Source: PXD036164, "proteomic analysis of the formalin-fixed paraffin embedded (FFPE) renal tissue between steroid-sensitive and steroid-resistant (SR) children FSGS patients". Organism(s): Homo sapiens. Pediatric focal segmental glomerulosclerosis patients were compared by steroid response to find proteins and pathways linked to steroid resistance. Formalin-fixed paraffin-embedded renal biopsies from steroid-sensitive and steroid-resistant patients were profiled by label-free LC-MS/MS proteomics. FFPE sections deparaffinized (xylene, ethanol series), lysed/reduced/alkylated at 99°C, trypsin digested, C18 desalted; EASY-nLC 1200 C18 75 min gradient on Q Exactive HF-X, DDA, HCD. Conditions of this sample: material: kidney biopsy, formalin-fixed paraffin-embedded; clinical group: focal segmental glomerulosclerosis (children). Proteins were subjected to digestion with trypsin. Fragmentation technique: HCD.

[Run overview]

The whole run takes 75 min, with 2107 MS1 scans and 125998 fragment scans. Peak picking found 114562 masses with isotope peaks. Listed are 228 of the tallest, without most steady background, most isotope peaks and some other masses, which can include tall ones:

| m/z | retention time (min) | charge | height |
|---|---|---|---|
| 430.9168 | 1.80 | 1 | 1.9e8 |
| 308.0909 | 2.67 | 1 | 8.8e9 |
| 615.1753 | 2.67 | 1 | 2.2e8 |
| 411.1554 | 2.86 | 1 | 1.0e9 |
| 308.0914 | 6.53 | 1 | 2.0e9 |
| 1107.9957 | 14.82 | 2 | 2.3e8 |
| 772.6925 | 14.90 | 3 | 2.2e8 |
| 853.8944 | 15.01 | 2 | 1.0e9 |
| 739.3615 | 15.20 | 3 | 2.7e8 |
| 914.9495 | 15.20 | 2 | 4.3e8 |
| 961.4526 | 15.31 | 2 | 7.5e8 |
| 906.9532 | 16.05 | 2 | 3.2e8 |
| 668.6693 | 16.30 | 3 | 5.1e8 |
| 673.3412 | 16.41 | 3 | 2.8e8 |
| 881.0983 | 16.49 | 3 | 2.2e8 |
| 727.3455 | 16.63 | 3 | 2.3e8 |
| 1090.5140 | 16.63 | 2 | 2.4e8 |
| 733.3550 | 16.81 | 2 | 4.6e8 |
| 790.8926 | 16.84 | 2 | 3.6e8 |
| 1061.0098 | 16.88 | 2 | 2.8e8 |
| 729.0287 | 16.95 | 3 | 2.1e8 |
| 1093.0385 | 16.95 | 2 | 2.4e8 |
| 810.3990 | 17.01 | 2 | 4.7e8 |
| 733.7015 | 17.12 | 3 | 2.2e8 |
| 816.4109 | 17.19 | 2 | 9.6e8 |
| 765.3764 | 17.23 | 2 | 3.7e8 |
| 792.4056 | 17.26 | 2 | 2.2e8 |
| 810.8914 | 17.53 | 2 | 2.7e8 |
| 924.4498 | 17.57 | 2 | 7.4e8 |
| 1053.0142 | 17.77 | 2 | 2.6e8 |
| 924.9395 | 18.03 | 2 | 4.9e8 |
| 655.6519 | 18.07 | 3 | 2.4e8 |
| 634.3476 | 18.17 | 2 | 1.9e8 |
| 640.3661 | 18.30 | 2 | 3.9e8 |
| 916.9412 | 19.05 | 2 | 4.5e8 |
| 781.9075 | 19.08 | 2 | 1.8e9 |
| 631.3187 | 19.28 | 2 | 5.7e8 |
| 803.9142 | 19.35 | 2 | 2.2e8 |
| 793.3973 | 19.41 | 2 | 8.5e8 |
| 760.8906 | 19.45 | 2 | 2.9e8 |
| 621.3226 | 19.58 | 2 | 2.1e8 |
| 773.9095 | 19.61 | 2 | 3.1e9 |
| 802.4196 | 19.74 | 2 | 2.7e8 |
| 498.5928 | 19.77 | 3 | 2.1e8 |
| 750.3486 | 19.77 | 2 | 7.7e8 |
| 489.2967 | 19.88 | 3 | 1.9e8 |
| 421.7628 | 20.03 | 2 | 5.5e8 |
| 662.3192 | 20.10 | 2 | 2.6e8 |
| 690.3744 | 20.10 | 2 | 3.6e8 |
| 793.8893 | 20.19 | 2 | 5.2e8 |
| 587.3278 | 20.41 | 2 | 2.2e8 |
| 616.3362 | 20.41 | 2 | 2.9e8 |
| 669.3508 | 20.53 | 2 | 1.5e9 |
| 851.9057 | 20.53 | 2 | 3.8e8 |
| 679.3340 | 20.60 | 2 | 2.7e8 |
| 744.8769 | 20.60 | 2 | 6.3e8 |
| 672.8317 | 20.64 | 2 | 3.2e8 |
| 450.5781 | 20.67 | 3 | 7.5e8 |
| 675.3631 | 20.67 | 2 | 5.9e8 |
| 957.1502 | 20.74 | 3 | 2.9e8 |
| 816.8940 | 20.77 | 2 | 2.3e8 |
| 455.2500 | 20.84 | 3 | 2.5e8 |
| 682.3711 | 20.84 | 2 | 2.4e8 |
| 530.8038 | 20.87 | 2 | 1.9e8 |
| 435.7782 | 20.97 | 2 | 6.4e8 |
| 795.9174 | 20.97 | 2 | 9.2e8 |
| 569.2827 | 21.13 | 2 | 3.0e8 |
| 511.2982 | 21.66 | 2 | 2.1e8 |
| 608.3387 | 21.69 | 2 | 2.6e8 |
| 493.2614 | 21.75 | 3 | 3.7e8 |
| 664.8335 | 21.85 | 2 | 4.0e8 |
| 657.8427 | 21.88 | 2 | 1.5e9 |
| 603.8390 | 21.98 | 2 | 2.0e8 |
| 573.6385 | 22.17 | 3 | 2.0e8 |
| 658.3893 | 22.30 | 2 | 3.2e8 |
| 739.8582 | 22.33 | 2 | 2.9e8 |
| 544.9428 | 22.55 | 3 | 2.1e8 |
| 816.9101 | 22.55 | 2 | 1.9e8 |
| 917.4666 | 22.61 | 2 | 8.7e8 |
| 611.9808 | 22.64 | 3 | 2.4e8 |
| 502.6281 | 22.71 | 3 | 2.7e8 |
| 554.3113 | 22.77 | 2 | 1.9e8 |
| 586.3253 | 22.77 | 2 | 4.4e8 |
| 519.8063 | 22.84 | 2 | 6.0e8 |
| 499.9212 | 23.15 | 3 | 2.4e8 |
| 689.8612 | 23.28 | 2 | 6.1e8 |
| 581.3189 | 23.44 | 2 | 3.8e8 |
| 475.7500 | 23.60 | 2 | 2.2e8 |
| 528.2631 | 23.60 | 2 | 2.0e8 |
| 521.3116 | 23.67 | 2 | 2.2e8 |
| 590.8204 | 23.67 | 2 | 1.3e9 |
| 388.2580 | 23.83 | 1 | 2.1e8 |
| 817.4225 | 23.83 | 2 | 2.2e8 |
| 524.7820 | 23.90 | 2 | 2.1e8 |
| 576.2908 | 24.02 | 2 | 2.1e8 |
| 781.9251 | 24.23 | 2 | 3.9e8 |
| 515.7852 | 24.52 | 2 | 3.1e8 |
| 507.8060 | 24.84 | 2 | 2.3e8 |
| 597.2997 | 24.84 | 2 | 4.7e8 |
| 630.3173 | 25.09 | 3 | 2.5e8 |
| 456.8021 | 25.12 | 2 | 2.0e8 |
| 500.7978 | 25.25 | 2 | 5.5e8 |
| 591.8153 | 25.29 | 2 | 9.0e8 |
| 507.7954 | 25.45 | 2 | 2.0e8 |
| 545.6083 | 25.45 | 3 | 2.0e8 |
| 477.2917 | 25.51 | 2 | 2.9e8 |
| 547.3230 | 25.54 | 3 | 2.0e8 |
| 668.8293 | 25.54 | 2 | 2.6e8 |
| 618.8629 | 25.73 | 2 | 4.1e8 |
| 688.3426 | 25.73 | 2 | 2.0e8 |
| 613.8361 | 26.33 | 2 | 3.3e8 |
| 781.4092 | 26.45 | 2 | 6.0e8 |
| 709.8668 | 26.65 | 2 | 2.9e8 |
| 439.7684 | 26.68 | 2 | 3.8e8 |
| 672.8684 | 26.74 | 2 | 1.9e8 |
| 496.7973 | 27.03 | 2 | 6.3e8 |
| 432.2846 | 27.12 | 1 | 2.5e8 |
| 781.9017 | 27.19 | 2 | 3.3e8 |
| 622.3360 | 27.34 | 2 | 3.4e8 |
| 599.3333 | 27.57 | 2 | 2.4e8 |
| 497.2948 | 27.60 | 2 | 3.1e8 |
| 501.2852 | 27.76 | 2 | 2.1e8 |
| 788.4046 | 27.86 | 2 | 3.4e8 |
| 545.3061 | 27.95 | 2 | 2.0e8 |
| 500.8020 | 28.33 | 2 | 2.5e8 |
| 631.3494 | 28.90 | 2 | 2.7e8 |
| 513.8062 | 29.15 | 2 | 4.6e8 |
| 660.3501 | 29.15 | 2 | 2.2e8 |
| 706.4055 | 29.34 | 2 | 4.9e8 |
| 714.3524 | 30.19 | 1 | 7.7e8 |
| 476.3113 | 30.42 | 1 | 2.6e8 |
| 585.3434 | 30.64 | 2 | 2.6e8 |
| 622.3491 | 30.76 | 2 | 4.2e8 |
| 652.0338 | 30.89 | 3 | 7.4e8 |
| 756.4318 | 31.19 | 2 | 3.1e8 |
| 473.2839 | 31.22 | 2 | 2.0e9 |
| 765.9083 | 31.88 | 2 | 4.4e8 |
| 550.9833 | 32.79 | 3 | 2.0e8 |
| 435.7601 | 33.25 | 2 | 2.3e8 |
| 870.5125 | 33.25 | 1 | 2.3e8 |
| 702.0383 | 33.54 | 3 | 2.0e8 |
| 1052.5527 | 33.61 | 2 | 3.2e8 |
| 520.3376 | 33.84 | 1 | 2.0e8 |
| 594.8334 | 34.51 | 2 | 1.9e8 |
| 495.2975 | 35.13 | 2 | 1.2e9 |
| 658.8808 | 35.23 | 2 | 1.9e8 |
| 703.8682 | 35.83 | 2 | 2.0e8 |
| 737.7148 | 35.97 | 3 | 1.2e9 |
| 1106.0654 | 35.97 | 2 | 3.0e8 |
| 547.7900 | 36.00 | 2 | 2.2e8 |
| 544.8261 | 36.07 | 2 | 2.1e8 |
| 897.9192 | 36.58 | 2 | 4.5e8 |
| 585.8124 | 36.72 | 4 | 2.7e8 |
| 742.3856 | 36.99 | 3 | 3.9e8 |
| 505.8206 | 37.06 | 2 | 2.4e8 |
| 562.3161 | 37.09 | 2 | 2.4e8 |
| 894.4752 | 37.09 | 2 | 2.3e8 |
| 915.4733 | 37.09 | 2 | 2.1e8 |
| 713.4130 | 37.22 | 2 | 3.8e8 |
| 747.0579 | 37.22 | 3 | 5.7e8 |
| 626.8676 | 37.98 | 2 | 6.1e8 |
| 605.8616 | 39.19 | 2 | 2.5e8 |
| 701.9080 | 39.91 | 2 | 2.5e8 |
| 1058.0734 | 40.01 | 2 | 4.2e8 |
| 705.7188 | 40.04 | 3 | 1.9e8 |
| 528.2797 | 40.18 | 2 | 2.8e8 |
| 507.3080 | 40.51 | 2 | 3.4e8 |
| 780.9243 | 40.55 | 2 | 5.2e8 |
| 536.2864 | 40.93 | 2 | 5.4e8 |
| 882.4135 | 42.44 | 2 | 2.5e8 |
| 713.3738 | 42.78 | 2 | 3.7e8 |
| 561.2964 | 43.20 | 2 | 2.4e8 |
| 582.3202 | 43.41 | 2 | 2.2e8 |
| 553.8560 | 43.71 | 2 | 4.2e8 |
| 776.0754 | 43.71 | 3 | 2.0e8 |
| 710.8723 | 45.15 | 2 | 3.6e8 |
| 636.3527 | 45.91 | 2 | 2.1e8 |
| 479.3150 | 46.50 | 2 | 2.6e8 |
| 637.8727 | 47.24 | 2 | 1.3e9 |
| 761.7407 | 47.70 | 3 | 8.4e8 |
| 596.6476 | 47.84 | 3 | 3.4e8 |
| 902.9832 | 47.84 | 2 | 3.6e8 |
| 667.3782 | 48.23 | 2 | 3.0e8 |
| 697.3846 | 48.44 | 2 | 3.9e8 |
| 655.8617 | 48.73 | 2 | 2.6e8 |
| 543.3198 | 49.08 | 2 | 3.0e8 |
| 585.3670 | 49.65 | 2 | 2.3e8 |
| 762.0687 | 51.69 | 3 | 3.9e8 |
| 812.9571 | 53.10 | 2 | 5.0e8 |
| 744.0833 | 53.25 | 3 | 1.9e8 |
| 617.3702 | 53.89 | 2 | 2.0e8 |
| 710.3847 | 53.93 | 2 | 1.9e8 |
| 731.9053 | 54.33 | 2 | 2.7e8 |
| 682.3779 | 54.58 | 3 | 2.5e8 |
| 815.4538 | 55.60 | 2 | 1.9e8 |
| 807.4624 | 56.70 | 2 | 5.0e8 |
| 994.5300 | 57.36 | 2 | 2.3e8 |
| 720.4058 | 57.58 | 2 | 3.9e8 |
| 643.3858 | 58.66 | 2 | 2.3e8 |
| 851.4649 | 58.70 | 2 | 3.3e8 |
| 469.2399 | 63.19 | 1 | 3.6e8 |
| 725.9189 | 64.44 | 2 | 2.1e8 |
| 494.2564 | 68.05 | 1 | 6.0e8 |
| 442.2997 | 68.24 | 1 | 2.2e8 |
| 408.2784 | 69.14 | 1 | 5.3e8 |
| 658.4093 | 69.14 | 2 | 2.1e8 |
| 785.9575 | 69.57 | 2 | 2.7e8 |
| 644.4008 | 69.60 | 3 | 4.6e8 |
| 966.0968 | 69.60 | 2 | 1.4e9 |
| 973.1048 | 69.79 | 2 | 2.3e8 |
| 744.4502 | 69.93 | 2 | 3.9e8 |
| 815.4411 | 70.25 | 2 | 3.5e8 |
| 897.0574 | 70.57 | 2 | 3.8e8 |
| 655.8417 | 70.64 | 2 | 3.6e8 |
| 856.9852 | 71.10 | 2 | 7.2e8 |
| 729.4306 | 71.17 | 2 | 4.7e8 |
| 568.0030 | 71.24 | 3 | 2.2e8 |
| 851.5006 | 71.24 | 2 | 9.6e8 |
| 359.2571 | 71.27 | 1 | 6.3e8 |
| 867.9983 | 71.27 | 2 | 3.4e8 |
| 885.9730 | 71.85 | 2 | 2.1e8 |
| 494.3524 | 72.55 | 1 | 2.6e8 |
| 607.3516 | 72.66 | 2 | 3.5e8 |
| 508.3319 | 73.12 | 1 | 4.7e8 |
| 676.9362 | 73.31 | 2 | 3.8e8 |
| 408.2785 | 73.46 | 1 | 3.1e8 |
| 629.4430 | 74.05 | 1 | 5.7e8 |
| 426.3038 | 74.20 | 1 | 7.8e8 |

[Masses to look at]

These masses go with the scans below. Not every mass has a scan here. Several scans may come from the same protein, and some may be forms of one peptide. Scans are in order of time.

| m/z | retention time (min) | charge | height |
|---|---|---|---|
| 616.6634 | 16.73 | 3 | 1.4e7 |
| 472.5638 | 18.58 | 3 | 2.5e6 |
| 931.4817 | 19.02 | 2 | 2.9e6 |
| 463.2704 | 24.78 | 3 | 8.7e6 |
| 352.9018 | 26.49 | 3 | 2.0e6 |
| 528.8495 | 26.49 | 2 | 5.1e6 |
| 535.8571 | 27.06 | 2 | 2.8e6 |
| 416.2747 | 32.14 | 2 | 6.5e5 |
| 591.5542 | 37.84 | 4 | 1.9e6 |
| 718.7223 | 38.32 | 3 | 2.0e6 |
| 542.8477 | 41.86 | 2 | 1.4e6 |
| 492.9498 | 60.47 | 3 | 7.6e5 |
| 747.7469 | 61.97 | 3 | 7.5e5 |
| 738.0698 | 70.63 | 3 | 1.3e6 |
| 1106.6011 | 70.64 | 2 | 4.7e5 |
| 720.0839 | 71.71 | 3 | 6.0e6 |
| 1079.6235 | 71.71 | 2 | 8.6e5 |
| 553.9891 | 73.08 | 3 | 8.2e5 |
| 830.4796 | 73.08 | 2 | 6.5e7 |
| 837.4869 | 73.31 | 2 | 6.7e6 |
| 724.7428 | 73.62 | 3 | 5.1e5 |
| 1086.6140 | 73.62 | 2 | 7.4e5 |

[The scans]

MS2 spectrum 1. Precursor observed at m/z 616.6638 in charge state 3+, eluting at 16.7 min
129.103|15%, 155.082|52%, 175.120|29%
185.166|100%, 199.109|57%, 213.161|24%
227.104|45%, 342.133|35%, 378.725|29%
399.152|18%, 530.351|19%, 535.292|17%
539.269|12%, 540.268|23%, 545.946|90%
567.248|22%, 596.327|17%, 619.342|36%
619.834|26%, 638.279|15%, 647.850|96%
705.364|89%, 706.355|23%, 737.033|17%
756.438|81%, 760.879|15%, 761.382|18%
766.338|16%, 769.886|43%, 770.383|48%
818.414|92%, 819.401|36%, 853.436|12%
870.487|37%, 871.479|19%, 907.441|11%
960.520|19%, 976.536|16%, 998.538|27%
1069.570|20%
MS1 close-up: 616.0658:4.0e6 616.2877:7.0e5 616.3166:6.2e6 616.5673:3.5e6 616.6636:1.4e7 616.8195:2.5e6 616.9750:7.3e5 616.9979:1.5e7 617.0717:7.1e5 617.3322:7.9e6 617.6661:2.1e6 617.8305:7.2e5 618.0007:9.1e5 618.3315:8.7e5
Sequences that fit:
1) VIPEDGPAAQNPENVK(+14.02)R [80%]
2) VIPEDGPAAQNPE(+14.02)NVKR [5%]
These differ only in where the modification sits.
Protein: 2-oxoglutarate dehydrogenase complex component E1 (OGDH, Q02218)
Interpreted peaks, taking the likeliest candidate: 175.12 (y1 +R) | 530.35 (y4 +NVK(+14.02)) | 756.44 (y6 +PE) | 378.73 (y6(2+)) | 870.49 (y7 +N) | 998.54 (y8 +Q) | 1069.57 (y9 +A) | 535.29 (y9(2+)) | 619.34 (y11(2+) +PA) | 647.85 (y12(2+) +G) | 705.36 (y13(2+) +D) | 769.89 (y14(2+) +E) | 818.41 (y15(2+) +P) | 545.95 (y15(3+)) | 213.16 (b2 +VI) | 760.88 (y14-H2O(2+)) | 761.38 (b8-H2O) | 185.17 (a2) | 155.08 (int. GP) | 199.11 (int. PE-CO) | 227.10 (int. PE) | 342.13 (int. PED) | 399.15 (int. PEDG) | 567.25 (int. PEDGPA) | 770.38 (y14(2+)+i)

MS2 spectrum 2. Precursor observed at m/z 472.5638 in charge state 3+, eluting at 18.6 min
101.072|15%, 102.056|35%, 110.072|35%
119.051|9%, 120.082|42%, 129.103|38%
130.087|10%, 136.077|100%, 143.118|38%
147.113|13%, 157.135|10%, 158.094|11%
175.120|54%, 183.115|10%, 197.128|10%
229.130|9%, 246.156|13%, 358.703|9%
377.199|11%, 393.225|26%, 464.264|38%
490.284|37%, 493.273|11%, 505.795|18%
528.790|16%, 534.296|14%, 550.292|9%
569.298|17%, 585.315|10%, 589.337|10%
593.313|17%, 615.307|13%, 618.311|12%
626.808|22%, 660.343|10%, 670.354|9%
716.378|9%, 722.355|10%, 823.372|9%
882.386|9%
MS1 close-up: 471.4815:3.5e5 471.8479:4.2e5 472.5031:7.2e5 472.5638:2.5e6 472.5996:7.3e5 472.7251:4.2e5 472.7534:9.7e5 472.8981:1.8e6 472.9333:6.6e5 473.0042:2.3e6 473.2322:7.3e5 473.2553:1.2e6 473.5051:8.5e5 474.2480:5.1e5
Sequences that fit:
1) YDK(+14.02)IC(+57.02)EEAFAR [85%]
Protein: 2-oxoglutarate dehydrogenase complex component E1 (OGDH, Q02218)
Interpreted peaks: 175.12 (y1 +R) | 246.16 (y2 +A) | 393.23 (y3 +F) | 464.26 (y4 +A) | 593.31 (y5 +E) | 722.36 (y6 +E) | 882.39 (y7 +C(+57.02)) | 569.30 (y9(2+) +K(+14.02)I) | 626.81 (y10(2+) +D) | 534.30 (b4) | 823.37 (b6 +C(+57.02)E) | 158.09 (y1-NH3) | 229.13 (y2-NH3) | 102.06 (Imm-E) | 120.08 (Imm-F) | 136.08 (Imm-Y)

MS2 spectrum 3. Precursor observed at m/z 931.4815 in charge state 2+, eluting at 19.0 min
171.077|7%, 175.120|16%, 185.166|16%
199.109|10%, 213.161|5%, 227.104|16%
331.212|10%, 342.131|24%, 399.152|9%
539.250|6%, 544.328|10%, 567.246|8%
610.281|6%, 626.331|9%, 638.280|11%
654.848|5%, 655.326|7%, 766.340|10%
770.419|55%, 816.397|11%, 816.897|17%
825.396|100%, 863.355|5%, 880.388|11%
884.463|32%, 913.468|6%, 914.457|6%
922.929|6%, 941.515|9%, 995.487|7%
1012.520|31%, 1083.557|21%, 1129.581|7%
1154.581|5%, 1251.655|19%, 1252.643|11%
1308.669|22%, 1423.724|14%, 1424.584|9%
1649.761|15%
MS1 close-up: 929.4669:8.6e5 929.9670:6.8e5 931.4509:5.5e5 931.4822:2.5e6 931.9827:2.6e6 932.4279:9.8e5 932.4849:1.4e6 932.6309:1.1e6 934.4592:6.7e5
Sequences that fit:
1) VIPEDGPAAQNPENVK(+27.99)R [90%]
Protein: 2-oxoglutarate dehydrogenase complex component E1 (OGDH, Q02218)
Interpreted peaks: 175.12 (y1 +R) | 331.21 (y2 +K(+27.99)) | 544.33 (y4 +NV) | 770.42 (y6 +PE) | 884.46 (y7 +N) | 1012.52 (y8 +Q) | 1083.56 (y9 +A) | 1154.58 (y10 +A) | 1251.66 (y11 +P) | 626.33 (y11(2+)) | 1308.67 (y12 +G) | 654.85 (y12(2+)) | 1423.72 (y13 +D) | 825.40 (y15(2+) +PE) | 213.16 (b2 +VI) | 995.49 (y8-NH3) | 816.40 (y15-H2O(2+)) | 816.90 (y15-NH3(2+)) | 185.17 (a2) | 199.11 (int. PE-CO) | 227.10 (int. PE) | 342.13 (int. PED) | 399.15 (int. PEDG) | 567.25 (int. PEDGPA)

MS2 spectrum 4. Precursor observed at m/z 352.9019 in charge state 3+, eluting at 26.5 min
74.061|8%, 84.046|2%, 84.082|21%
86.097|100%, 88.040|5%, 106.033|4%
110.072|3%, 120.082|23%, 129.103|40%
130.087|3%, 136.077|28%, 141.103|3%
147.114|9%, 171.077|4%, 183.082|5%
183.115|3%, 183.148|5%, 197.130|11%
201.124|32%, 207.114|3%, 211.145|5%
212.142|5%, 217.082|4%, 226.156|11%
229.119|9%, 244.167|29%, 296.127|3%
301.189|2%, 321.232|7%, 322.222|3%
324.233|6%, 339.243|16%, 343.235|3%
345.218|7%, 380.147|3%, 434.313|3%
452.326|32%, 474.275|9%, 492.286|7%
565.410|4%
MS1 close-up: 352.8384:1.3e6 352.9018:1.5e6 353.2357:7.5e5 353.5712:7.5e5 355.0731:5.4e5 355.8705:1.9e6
Sequences that fit:
1) KPLIIFTPK [99%]
Protein: 2-oxoglutarate dehydrogenase complex component E1 (OGDH, Q02218) (or a close relative)
Interpreted peaks: 147.11 (y1 +K) | 74.06 (y1(2+)) | 244.17 (y2 +P) | 345.22 (y3 +T) | 492.29 (y4 +F) | 226.16 (b2 +KP) | 339.24 (b3 +L) | 452.33 (b4 +I) | 565.41 (b5 +I) | 129.10 (y1-H2O) | 130.09 (y1-NH3) | 474.28 (y4-H2O) | 321.23 (b3-H2O) | 434.31 (b4-H2O) | 211.15 (int. PL) | 324.23 (int. PLI) | 84.08 (Imm-K-NH3) | 86.10 (Imm-L/I) | 120.08 (Imm-F)

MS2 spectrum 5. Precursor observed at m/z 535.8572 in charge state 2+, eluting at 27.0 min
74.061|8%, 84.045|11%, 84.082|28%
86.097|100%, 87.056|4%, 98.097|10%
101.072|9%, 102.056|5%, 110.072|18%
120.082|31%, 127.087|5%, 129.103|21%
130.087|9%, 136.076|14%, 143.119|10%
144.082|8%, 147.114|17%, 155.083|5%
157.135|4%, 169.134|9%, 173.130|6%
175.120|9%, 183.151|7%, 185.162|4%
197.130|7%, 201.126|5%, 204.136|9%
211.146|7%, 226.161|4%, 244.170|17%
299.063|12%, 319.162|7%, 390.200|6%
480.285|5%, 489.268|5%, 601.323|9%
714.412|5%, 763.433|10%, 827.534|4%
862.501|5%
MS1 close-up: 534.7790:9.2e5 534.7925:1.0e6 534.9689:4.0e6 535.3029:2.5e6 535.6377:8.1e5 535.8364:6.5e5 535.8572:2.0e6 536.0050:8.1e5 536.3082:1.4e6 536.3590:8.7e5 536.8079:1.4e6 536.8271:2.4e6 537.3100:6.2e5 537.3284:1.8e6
Sequences that fit: unidentified

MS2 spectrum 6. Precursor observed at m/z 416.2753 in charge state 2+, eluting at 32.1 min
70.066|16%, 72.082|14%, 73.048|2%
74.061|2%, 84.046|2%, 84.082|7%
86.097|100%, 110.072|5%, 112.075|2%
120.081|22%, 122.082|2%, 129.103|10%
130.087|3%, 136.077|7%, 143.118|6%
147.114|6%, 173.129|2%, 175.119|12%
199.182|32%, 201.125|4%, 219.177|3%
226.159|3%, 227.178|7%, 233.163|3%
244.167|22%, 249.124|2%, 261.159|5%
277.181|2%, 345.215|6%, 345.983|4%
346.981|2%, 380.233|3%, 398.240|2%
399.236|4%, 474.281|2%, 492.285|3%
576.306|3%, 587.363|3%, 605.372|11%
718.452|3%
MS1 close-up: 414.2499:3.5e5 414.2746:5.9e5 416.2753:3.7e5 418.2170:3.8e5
Against scan 4, the neutral mass is about 225.15 Da lighter. Shared peaks include scan 4's y1, y2, y3 and y4. Shifted by that mass: scan 4's b4 to 227.18 (b2 here).
Sequences that fit:
1) LIIFTPK [99%]
Protein: 2-oxoglutarate dehydrogenase complex component E1 (OGDH, Q02218) (or a close relative)
Interpreted peaks: 147.11 (y1 +K) | 244.17 (y2 +P) | 345.22 (y3 +T) | 492.29 (y4 +F) | 605.37 (y5 +I) | 718.45 (y6 +I) | 227.18 (b2 +LI) | 129.10 (y1-H2O) | 130.09 (y1-NH3) | 226.16 (y2-H2O) | 474.28 (y4-H2O) | 587.36 (y5-H2O) | 199.18 (a2) | 249.12 (int. FT) | 70.07 (Imm-P) | 74.06 (Imm-T) | 84.08 (Imm-K-NH3) | 86.10 (Imm-L/I) | 120.08 (Imm-F)

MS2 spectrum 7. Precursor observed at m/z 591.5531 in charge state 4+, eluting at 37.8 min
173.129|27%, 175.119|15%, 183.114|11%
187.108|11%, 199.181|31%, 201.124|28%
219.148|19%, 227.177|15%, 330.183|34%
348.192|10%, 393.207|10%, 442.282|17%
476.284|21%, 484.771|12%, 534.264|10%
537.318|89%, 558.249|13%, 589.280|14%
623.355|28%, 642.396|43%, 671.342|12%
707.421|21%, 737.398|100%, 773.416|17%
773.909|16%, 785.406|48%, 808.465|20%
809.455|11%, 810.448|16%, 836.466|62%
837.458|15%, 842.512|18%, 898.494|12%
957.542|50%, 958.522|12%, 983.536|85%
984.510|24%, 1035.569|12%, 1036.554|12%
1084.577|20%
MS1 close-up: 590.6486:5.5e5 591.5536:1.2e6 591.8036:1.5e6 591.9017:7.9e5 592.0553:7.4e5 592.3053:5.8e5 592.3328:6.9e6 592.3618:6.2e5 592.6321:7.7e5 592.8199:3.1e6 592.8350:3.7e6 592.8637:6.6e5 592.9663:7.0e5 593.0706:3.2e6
Sequences that fit:
1) DKENALM(+15.99)PNWLHLPVGYHGR [90%]
Protein: Fumarylacetoacetase (FAH, P16930)
Interpreted peaks: 175.12 (y1 +R) | 589.28 (y5) | 785.41 (y7 +PV) | 393.21 (y7(2+)) | 898.49 (y8 +L) | 1035.57 (y9 +H) | 773.42 (y13(2+)) | 558.25 (b5) | 671.34 (b6 +L)
Probably co-isolated: VTFVNFTVTR (2+, m/z 592.33): 201.12 (b2) | 348.19 (b3) | 476.28 (y4) | 623.36 (y5) | 737.40 (y6) | 836.47 (y7) | 983.54 (y8) | 1084.58 (y9)

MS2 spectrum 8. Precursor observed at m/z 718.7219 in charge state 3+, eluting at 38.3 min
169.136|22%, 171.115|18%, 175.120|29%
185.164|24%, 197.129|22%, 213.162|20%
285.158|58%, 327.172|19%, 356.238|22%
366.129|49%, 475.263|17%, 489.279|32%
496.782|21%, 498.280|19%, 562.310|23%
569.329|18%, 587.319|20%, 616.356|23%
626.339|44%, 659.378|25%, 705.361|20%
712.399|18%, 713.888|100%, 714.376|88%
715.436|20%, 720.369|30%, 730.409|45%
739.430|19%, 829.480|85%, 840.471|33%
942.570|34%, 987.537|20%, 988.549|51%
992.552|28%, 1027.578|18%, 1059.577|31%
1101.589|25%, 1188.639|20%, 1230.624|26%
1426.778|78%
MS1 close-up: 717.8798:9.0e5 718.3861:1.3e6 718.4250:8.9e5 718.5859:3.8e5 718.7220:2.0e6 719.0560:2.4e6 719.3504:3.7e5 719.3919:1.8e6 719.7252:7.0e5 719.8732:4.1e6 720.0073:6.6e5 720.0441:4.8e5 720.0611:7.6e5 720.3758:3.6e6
Sequences that fit:
1) IGNVASSVPVENFTIHGGLSR [99%]
Protein: 2-oxoglutarate dehydrogenase complex component E1 (OGDH, Q02218)
Interpreted peaks: 175.12 (y1 +R) | 489.28 (y5) | 626.34 (y6 +H) | 739.43 (y7 +I) | 840.47 (y8 +T) | 987.54 (y9 +F) | 1101.59 (y10 +N) | 1230.62 (y11 +E) | 1426.78 (y13 +PV) | 713.89 (y13(2+)) | 171.12 (b2 +IG) | 285.16 (b3 +N) | 705.36 (y13-NH3(2+))

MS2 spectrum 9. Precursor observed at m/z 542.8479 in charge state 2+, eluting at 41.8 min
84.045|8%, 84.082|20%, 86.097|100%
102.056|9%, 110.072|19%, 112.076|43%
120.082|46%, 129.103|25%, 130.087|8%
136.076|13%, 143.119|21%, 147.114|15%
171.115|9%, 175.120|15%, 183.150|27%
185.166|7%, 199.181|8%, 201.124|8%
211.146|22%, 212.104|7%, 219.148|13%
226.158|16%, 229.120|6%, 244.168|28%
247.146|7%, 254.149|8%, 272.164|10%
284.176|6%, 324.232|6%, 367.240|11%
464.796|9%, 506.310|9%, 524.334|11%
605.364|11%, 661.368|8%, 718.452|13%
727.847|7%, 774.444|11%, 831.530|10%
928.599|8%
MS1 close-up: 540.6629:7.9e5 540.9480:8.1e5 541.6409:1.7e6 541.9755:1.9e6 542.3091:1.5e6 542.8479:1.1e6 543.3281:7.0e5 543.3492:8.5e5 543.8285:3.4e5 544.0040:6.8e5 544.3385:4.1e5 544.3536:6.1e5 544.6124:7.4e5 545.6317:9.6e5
Against scan 4, the neutral mass is about 28.00 Da heavier. The peaks in common include that scan's y1 and y2. Shifted by that mass: scan 4's b2 to 254.15, b3 to 367.24.
Sequences that fit:
1) K(+27.99)PLIIFTPK [90%]
Protein: 2-oxoglutarate dehydrogenase complex component E1 (OGDH, Q02218) (or a close relative)
Interpreted peaks: 147.11 (y1 +K) | 244.17 (y2 +P) | 605.36 (y5 +IFT) | 718.45 (y6 +I) | 831.53 (y7 +L) | 928.60 (y8 +P) | 464.80 (y8(2+)) | 254.15 (b2 +K(+27.99)P) | 367.24 (b3 +L) | 130.09 (y1-NH3) | 129.10 (a1) | 226.16 (a2) | 183.15 (int. PL-CO) | 211.15 (int. PL) | 84.08 (Imm-K-NH3) | 86.10 (Imm-L/I) | 120.08 (Imm-F)

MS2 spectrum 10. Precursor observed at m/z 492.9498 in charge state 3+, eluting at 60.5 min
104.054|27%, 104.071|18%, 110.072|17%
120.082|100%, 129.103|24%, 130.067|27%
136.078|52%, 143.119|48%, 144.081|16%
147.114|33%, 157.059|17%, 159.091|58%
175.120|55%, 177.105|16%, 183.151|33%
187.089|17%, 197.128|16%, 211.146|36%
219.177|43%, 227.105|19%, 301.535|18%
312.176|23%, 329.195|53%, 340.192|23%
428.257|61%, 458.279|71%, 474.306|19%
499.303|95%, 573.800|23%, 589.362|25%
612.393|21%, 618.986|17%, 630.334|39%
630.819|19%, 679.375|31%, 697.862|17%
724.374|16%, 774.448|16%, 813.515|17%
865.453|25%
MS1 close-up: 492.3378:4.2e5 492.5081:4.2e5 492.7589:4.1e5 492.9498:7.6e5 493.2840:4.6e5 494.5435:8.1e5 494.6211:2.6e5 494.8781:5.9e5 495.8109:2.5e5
Sequences that fit:
1) IPEPELWLAVGPR [99%]
Protein: L-fucose kinase (FCSK, Q8N0W3)
Interpreted peaks: 175.12 (y1 +R) | 329.20 (y3 +GP) | 428.26 (y4 +V) | 499.30 (y5 +A) | 612.39 (y6 +L) | 211.15 (b2 +IP) | 340.19 (b3 +E) | 679.38 (b6 +PEL) | 865.45 (b7 +W) | 183.15 (a2) | 159.09 (Imm-W)

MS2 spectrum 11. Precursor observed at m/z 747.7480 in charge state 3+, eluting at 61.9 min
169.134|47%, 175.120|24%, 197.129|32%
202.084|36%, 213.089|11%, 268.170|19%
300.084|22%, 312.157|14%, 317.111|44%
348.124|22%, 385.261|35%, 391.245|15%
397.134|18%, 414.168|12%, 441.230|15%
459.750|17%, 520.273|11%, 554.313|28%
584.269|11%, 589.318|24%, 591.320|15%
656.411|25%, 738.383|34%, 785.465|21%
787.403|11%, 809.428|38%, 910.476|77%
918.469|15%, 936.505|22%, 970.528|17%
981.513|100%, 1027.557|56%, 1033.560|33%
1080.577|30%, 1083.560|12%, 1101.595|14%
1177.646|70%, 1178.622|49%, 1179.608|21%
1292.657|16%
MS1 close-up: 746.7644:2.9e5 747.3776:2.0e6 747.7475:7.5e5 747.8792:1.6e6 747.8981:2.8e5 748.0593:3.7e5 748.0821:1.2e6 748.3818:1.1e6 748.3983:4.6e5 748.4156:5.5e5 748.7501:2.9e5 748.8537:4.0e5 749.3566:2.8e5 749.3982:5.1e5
Sequences that fit:
1) VFH(+57.02)LPTTTFIGGQESALPLR [30%]
2) (+57.02)-VFHLPTTTFIGGQESALPLR [5%]
These differ only in where the modification sits.
Protein: 2-oxoglutarate dehydrogenase complex component E1 (OGDH, Q02218), if the peptide is right
Interpreted peaks, taking the likeliest candidate: 175.12 (y1 +R) | 385.26 (y3 +PL) | 656.41 (y6 +SAL) | 785.47 (y7 +E) | 970.53 (y9 +GQ) | 1027.56 (y10 +G) | 441.23 (b3 +VFH(+57.02)) | 554.31 (b4 +L) | 1101.60 (b9) | 787.40 (y15-NH3(2+)) | 936.51 (b8-H2O) | 1083.56 (b9-H2O)

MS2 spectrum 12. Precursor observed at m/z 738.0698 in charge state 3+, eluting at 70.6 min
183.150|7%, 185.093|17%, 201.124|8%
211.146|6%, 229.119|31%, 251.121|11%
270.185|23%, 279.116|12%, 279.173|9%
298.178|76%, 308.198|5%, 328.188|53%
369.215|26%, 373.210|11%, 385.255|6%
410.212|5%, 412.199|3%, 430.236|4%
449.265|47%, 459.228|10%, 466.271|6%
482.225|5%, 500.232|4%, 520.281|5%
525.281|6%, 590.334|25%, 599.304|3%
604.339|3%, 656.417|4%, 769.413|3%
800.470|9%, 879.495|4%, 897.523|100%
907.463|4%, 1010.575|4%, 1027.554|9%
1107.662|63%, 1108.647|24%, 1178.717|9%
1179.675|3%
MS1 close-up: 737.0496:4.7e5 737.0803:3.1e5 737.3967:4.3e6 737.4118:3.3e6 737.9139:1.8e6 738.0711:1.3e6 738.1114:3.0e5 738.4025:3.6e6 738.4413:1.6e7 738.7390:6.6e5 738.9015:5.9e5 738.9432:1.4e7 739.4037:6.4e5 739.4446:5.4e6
Sequences that fit:
1) (+27.99)-VFHLPTTTFIGGQESALPLR [35%]
Protein: 2-oxoglutarate dehydrogenase complex component E1 (OGDH, Q02218), if the peptide is right
Interpreted peaks: 385.26 (y3 +PLR) | 656.42 (y6 +SAL) | 1027.55 (y10) | 412.20 (b3 +(+27.99)-VFH) | 525.28 (b4 +L) | 907.46 (b8-H2O)

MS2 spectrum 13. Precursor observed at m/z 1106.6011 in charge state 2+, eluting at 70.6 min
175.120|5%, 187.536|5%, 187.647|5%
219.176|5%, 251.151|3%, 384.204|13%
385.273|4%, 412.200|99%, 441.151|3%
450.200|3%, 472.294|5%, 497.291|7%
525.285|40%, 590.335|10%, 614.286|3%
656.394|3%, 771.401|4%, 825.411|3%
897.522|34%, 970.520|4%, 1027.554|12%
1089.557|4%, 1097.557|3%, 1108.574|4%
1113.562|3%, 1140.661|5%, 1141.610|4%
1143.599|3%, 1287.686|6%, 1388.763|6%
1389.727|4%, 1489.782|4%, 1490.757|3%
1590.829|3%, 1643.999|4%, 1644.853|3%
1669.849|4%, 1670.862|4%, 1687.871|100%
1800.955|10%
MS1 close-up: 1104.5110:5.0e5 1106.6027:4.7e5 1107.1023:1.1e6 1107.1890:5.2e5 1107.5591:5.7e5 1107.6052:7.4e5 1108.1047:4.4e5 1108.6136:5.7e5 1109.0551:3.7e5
Sequences that fit:
1) (+27.99)-VFHLPTTTFIGGQESALPLR [40%]
Protein: 2-oxoglutarate dehydrogenase complex component E1 (OGDH, Q02218), if the peptide is right
Interpreted peaks: 175.12 (y1 +R) | 656.39 (y6) | 970.52 (y9 +GQE) | 1027.55 (y10 +G) | 1287.69 (y12 +FI) | 1388.76 (y13 +T) | 1489.78 (y14 +T) | 1590.83 (y15 +T) | 1687.87 (y16 +P) | 1800.96 (y17 +L) | 412.20 (b3 +(+27.99)-VFH) | 525.29 (b4 +L) | 1669.85 (y16-H2O) | 1670.86 (y16-NH3) | 384.20 (a3) | 1097.56 (parent-H2O(2+))

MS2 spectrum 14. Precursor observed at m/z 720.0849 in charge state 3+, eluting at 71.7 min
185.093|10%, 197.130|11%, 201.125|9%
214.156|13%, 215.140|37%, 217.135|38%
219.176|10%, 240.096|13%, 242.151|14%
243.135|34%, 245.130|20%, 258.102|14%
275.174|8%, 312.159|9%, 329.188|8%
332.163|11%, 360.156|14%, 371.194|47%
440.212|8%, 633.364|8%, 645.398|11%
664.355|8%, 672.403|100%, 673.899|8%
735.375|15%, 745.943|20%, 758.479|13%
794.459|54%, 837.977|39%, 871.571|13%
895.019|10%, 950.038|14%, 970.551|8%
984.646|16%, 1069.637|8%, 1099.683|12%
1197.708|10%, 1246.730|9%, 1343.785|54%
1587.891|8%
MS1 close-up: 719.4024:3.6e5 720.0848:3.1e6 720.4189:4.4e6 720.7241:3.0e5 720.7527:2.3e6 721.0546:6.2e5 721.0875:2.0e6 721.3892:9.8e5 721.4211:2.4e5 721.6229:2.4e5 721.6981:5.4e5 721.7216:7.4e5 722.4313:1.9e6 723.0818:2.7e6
Sequences that fit:
1) IEQLSPFPFDLLLK(+14.02)EVQK [65%]
2) IEQLSPFPFDLLLKE(+14.02)VQK [25%]
These differ only in where the modification sits.
Protein: 2-oxoglutarate dehydrogenase complex component E1 (OGDH, Q02218)
Interpreted peaks, taking the likeliest candidate: 275.17 (y2 +QK) | 645.40 (y5 +K(+14.02)EV) | 758.48 (y6 +L) | 871.57 (y7 +L) | 984.65 (y8 +L) | 1099.68 (y9 +D) | 1246.73 (y10 +F) | 1343.79 (y11 +P) | 672.40 (y11(2+)) | 745.94 (y12(2+) +F) | 1587.89 (y13 +P) | 794.46 (y13(2+)) | 837.98 (y14(2+) +S) | 243.14 (b2 +IE) | 371.19 (b3 +Q) | 950.04 (y16-NH3(2+)) | 215.14 (a2) | 185.09 (int. SP) | 201.13 (int. LS) | 214.16 (int. QL-CO) | 217.14 (int. PF-CO) | 242.15 (int. QL) | 245.13 (int. PF) | 332.16 (int. SPF) | 360.16 (int. PFD)

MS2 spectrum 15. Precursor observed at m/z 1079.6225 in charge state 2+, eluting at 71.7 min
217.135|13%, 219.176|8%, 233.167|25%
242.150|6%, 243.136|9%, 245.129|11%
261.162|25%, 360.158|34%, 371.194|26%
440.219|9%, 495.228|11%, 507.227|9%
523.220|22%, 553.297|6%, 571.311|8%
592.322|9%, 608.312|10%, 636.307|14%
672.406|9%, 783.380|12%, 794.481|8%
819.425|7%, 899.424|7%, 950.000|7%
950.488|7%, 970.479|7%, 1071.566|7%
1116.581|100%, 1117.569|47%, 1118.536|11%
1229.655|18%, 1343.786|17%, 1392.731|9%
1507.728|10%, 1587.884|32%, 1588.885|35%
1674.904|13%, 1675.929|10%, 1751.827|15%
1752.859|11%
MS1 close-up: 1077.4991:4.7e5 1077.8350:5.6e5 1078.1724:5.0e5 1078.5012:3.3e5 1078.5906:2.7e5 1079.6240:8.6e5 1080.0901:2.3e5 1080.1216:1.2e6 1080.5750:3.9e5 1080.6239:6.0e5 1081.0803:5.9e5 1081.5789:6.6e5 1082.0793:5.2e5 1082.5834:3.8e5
Sequences that fit:
1) IEQLSPFPFDLLLK(+14.02)EVQK [20%]
2) IEQLSPFPFDLLLKE(+14.02)VQK [10%]
3) IEQLSPFPFD(+14.02)LLLKEVQK [5%]
These differ only in where the modification sits.
Protein: 2-oxoglutarate dehydrogenase complex component E1 (OGDH, Q02218), if the peptide is right
Interpreted peaks, taking the likeliest candidate: 1343.79 (y11) | 672.41 (y11(2+)) | 1587.88 (y13 +PF) | 243.14 (b2 +IE) | 371.19 (b3 +Q) | 571.31 (b5 +LS) | 553.30 (b5-H2O) | 1588.89 (y13+i)

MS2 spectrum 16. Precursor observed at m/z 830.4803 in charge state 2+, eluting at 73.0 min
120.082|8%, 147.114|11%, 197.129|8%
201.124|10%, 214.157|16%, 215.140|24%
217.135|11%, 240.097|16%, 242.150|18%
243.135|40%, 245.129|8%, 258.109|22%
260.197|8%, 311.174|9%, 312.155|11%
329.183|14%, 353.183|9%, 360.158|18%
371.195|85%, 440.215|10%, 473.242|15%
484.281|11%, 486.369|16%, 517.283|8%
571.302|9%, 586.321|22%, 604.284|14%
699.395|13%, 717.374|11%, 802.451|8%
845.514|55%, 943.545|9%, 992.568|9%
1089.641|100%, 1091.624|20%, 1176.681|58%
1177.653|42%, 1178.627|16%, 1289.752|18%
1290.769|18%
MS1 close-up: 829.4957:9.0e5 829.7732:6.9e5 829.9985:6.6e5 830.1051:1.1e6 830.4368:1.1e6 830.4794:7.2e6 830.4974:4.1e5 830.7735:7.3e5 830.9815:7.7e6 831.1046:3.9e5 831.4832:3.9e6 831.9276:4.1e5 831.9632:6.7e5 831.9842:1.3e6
Sequences that fit:
1) IEQLSPFPFDLLLK [99%]
Protein: 2-oxoglutarate dehydrogenase complex component E1 (OGDH, Q02218)
Interpreted peaks: 147.11 (y1 +K) | 260.20 (y2 +L) | 486.37 (y4 +LL) | 845.51 (y7 +PFD) | 992.57 (y8 +F) | 1089.64 (y9 +P) | 1176.68 (y10 +S) | 1289.75 (y11 +L) | 243.14 (b2 +IE) | 371.20 (b3 +Q) | 484.28 (b4 +L) | 571.30 (b5 +S) | 353.18 (b3-H2O) | 215.14 (a2) | 201.12 (int. LS) | 214.16 (int. QL-CO) | 217.14 (int. PF-CO) | 240.10 (int. EQ-H2O) | 242.15 (int. QL) | 245.13 (int. PF) | 258.11 (int. EQ) | 311.17 (int. QLS-H2O) | 329.18 (int. QLS) | 360.16 (int. PFD) | 473.24 (int. PFDL) | 120.08 (Imm-F)

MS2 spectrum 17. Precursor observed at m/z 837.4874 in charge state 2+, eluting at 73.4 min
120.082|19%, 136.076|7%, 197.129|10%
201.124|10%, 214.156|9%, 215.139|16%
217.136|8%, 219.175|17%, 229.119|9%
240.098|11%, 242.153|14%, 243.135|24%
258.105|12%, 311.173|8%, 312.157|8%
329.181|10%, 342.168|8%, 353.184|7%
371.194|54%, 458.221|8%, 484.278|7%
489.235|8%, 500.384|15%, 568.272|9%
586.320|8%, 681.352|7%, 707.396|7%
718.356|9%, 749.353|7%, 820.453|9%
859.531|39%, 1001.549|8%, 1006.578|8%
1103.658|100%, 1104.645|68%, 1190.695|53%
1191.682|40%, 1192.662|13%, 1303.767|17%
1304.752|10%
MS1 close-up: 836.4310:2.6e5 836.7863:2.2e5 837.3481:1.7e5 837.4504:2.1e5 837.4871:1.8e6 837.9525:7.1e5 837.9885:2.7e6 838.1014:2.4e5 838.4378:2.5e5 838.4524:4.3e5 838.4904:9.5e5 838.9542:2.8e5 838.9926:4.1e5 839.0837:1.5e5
Sequences that fit: no reliable match

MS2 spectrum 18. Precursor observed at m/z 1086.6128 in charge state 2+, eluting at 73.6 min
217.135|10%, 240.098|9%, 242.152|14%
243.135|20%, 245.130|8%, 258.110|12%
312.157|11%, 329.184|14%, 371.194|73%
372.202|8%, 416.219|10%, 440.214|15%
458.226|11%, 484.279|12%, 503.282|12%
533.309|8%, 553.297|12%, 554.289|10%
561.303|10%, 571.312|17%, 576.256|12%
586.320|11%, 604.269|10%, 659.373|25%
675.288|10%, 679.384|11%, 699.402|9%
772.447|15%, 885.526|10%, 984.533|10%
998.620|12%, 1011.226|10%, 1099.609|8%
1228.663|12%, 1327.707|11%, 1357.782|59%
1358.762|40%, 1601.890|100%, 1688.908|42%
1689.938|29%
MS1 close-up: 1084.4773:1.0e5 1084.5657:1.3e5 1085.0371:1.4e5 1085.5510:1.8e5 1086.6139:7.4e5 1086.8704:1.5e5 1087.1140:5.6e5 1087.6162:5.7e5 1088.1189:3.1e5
Against scan 16, this peptide measures about 512.26 Da heavier. Recurring here: that scan's b2, b3, b4 and b5. Moved by the same mass: that scan's y1 to 659.37 (y5 here), y2 to 772.45 (y6 here), y4 to 998.62 (y8 here), y7 to 1357.78 (y11 here), y9 to 1601.89 (y13 here).
Sequences that fit:
1) IEQLSPFPFDLLLK(+27.99)EVQK [90%]
Protein: 2-oxoglutarate dehydrogenase complex component E1 (OGDH, Q02218)
Interpreted peaks: 503.28 (y4) | 659.37 (y5 +K(+27.99)) | 772.45 (y6 +L) | 885.53 (y7 +L) | 998.62 (y8 +L) | 1357.78 (y11 +PFD) | 679.38 (y11(2+)) | 1601.89 (y13 +PF) | 1688.91 (y14 +S) | 243.14 (b2 +IE) | 371.19 (b3 +Q) | 484.28 (b4 +L) | 571.31 (b5 +S) | 553.30 (b5-H2O) | 554.29 (b5-NH3) | 217.14 (int. PF-CO) | 240.10 (int. EQ-H2O) | 242.15 (int. QL) | 245.13 (int. PF) | 258.11 (int. EQ) | 329.18 (int. QLS) | 458.23 (int. EQLS) | 586.32 (int. PFDLL)

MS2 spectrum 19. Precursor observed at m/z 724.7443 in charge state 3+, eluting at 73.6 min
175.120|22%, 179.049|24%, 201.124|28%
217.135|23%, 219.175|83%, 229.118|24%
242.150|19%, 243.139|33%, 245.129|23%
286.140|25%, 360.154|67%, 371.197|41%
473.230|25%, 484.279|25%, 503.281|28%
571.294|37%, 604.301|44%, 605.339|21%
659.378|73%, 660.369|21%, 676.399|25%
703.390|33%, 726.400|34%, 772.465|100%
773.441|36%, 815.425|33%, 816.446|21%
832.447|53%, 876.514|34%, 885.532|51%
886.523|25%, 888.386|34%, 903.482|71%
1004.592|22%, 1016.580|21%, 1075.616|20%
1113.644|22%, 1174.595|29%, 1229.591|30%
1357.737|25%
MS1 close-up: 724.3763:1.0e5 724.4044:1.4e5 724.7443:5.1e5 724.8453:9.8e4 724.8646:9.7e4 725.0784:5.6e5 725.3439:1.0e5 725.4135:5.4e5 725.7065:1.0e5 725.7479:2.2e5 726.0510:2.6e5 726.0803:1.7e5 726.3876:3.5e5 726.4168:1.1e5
Same neutral mass as scan 18, at another charge and at about the same time. The peaks in common include that scan's b2, b3, b4, y4, y5, y6 and y7.
Sequences that fit:
1) IEQLSPFPFDLLLK(+27.99)EVQK [70%]
2) IEQLSPFPFDLLLKEVQK(+27.99) [20%]
These differ only in where the modification sits.
Protein: 2-oxoglutarate dehydrogenase complex component E1 (OGDH, Q02218)
Interpreted peaks, taking the likeliest candidate: 503.28 (y4) | 659.38 (y5 +K(+27.99)) | 772.47 (y6 +L) | 885.53 (y7 +L) | 1113.64 (y9 +DL) | 243.14 (b2 +IE) | 371.20 (b3 +Q) | 484.28 (b4 +L) | 815.43 (b7 +SPF) | 1174.60 (b10 +PFD)

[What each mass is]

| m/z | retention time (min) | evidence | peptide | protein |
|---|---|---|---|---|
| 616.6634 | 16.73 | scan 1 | VIPEDGPAAQNPENVK(+14.02)R (site uncertain) | OGDH |
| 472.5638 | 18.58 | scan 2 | YDK(+14.02)IC(+57.02)EEAFAR | OGDH |
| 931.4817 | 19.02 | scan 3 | VIPEDGPAAQNPENVK(+27.99)R | OGDH |
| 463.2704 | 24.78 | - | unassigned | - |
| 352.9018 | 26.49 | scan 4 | KPLIIFTPK | OGDH (or a close relative) |
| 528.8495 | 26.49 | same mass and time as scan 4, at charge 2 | KPLIIFTPK | OGDH (or a close relative) |
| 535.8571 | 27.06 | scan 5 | unassigned | - |
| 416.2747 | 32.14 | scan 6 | LIIFTPK | OGDH (or a close relative) |
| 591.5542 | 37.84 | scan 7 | DKENALM(+15.99)PNWLHLPVGYHGR | FAH |
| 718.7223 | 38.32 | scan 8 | IGNVASSVPVENFTIHGGLSR | OGDH |
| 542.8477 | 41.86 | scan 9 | K(+27.99)PLIIFTPK | OGDH (or a close relative) |
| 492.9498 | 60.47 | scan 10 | IPEPELWLAVGPR | FCSK |
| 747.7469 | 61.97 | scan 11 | VFH(+57.02)LPTTTFIGGQESALPLR (only a guess) | OGDH, if the peptide is right |
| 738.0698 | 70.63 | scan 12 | (+27.99)-VFHLPTTTFIGGQESALPLR (only a guess) | OGDH, if the peptide is right |
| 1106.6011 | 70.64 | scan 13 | (+27.99)-VFHLPTTTFIGGQESALPLR (only a guess) | OGDH, if the peptide is right |
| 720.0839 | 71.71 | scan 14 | IEQLSPFPFDLLLK(+14.02)EVQK (site uncertain) | OGDH |
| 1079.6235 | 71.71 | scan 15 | IEQLSPFPFDLLLK(+14.02)EVQK (only a guess) | OGDH, if the peptide is right |
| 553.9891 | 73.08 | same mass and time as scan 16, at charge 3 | IEQLSPFPFDLLLK | OGDH |
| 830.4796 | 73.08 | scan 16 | IEQLSPFPFDLLLK | OGDH |
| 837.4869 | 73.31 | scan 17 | unassigned | - |
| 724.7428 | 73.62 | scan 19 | IEQLSPFPFDLLLK(+27.99)EVQK (site uncertain) | OGDH |
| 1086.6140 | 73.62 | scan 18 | IEQLSPFPFDLLLK(+27.99)EVQK | OGDH |

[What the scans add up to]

- Scans 1, 2, 3, 4, 6, 8, 9, 14, 16, 18 and 19: 7 peptides of 2-oxoglutarate dehydrogenase complex component E1 (OGDH, Q02218). These scans cover residues 562-572, 617-637, 852-860, 884-900 and 930-947 of its 1023 residues. 2 of the peptides could also come from a close relative. Scans 11, 12, 13 and 15 may belong here too.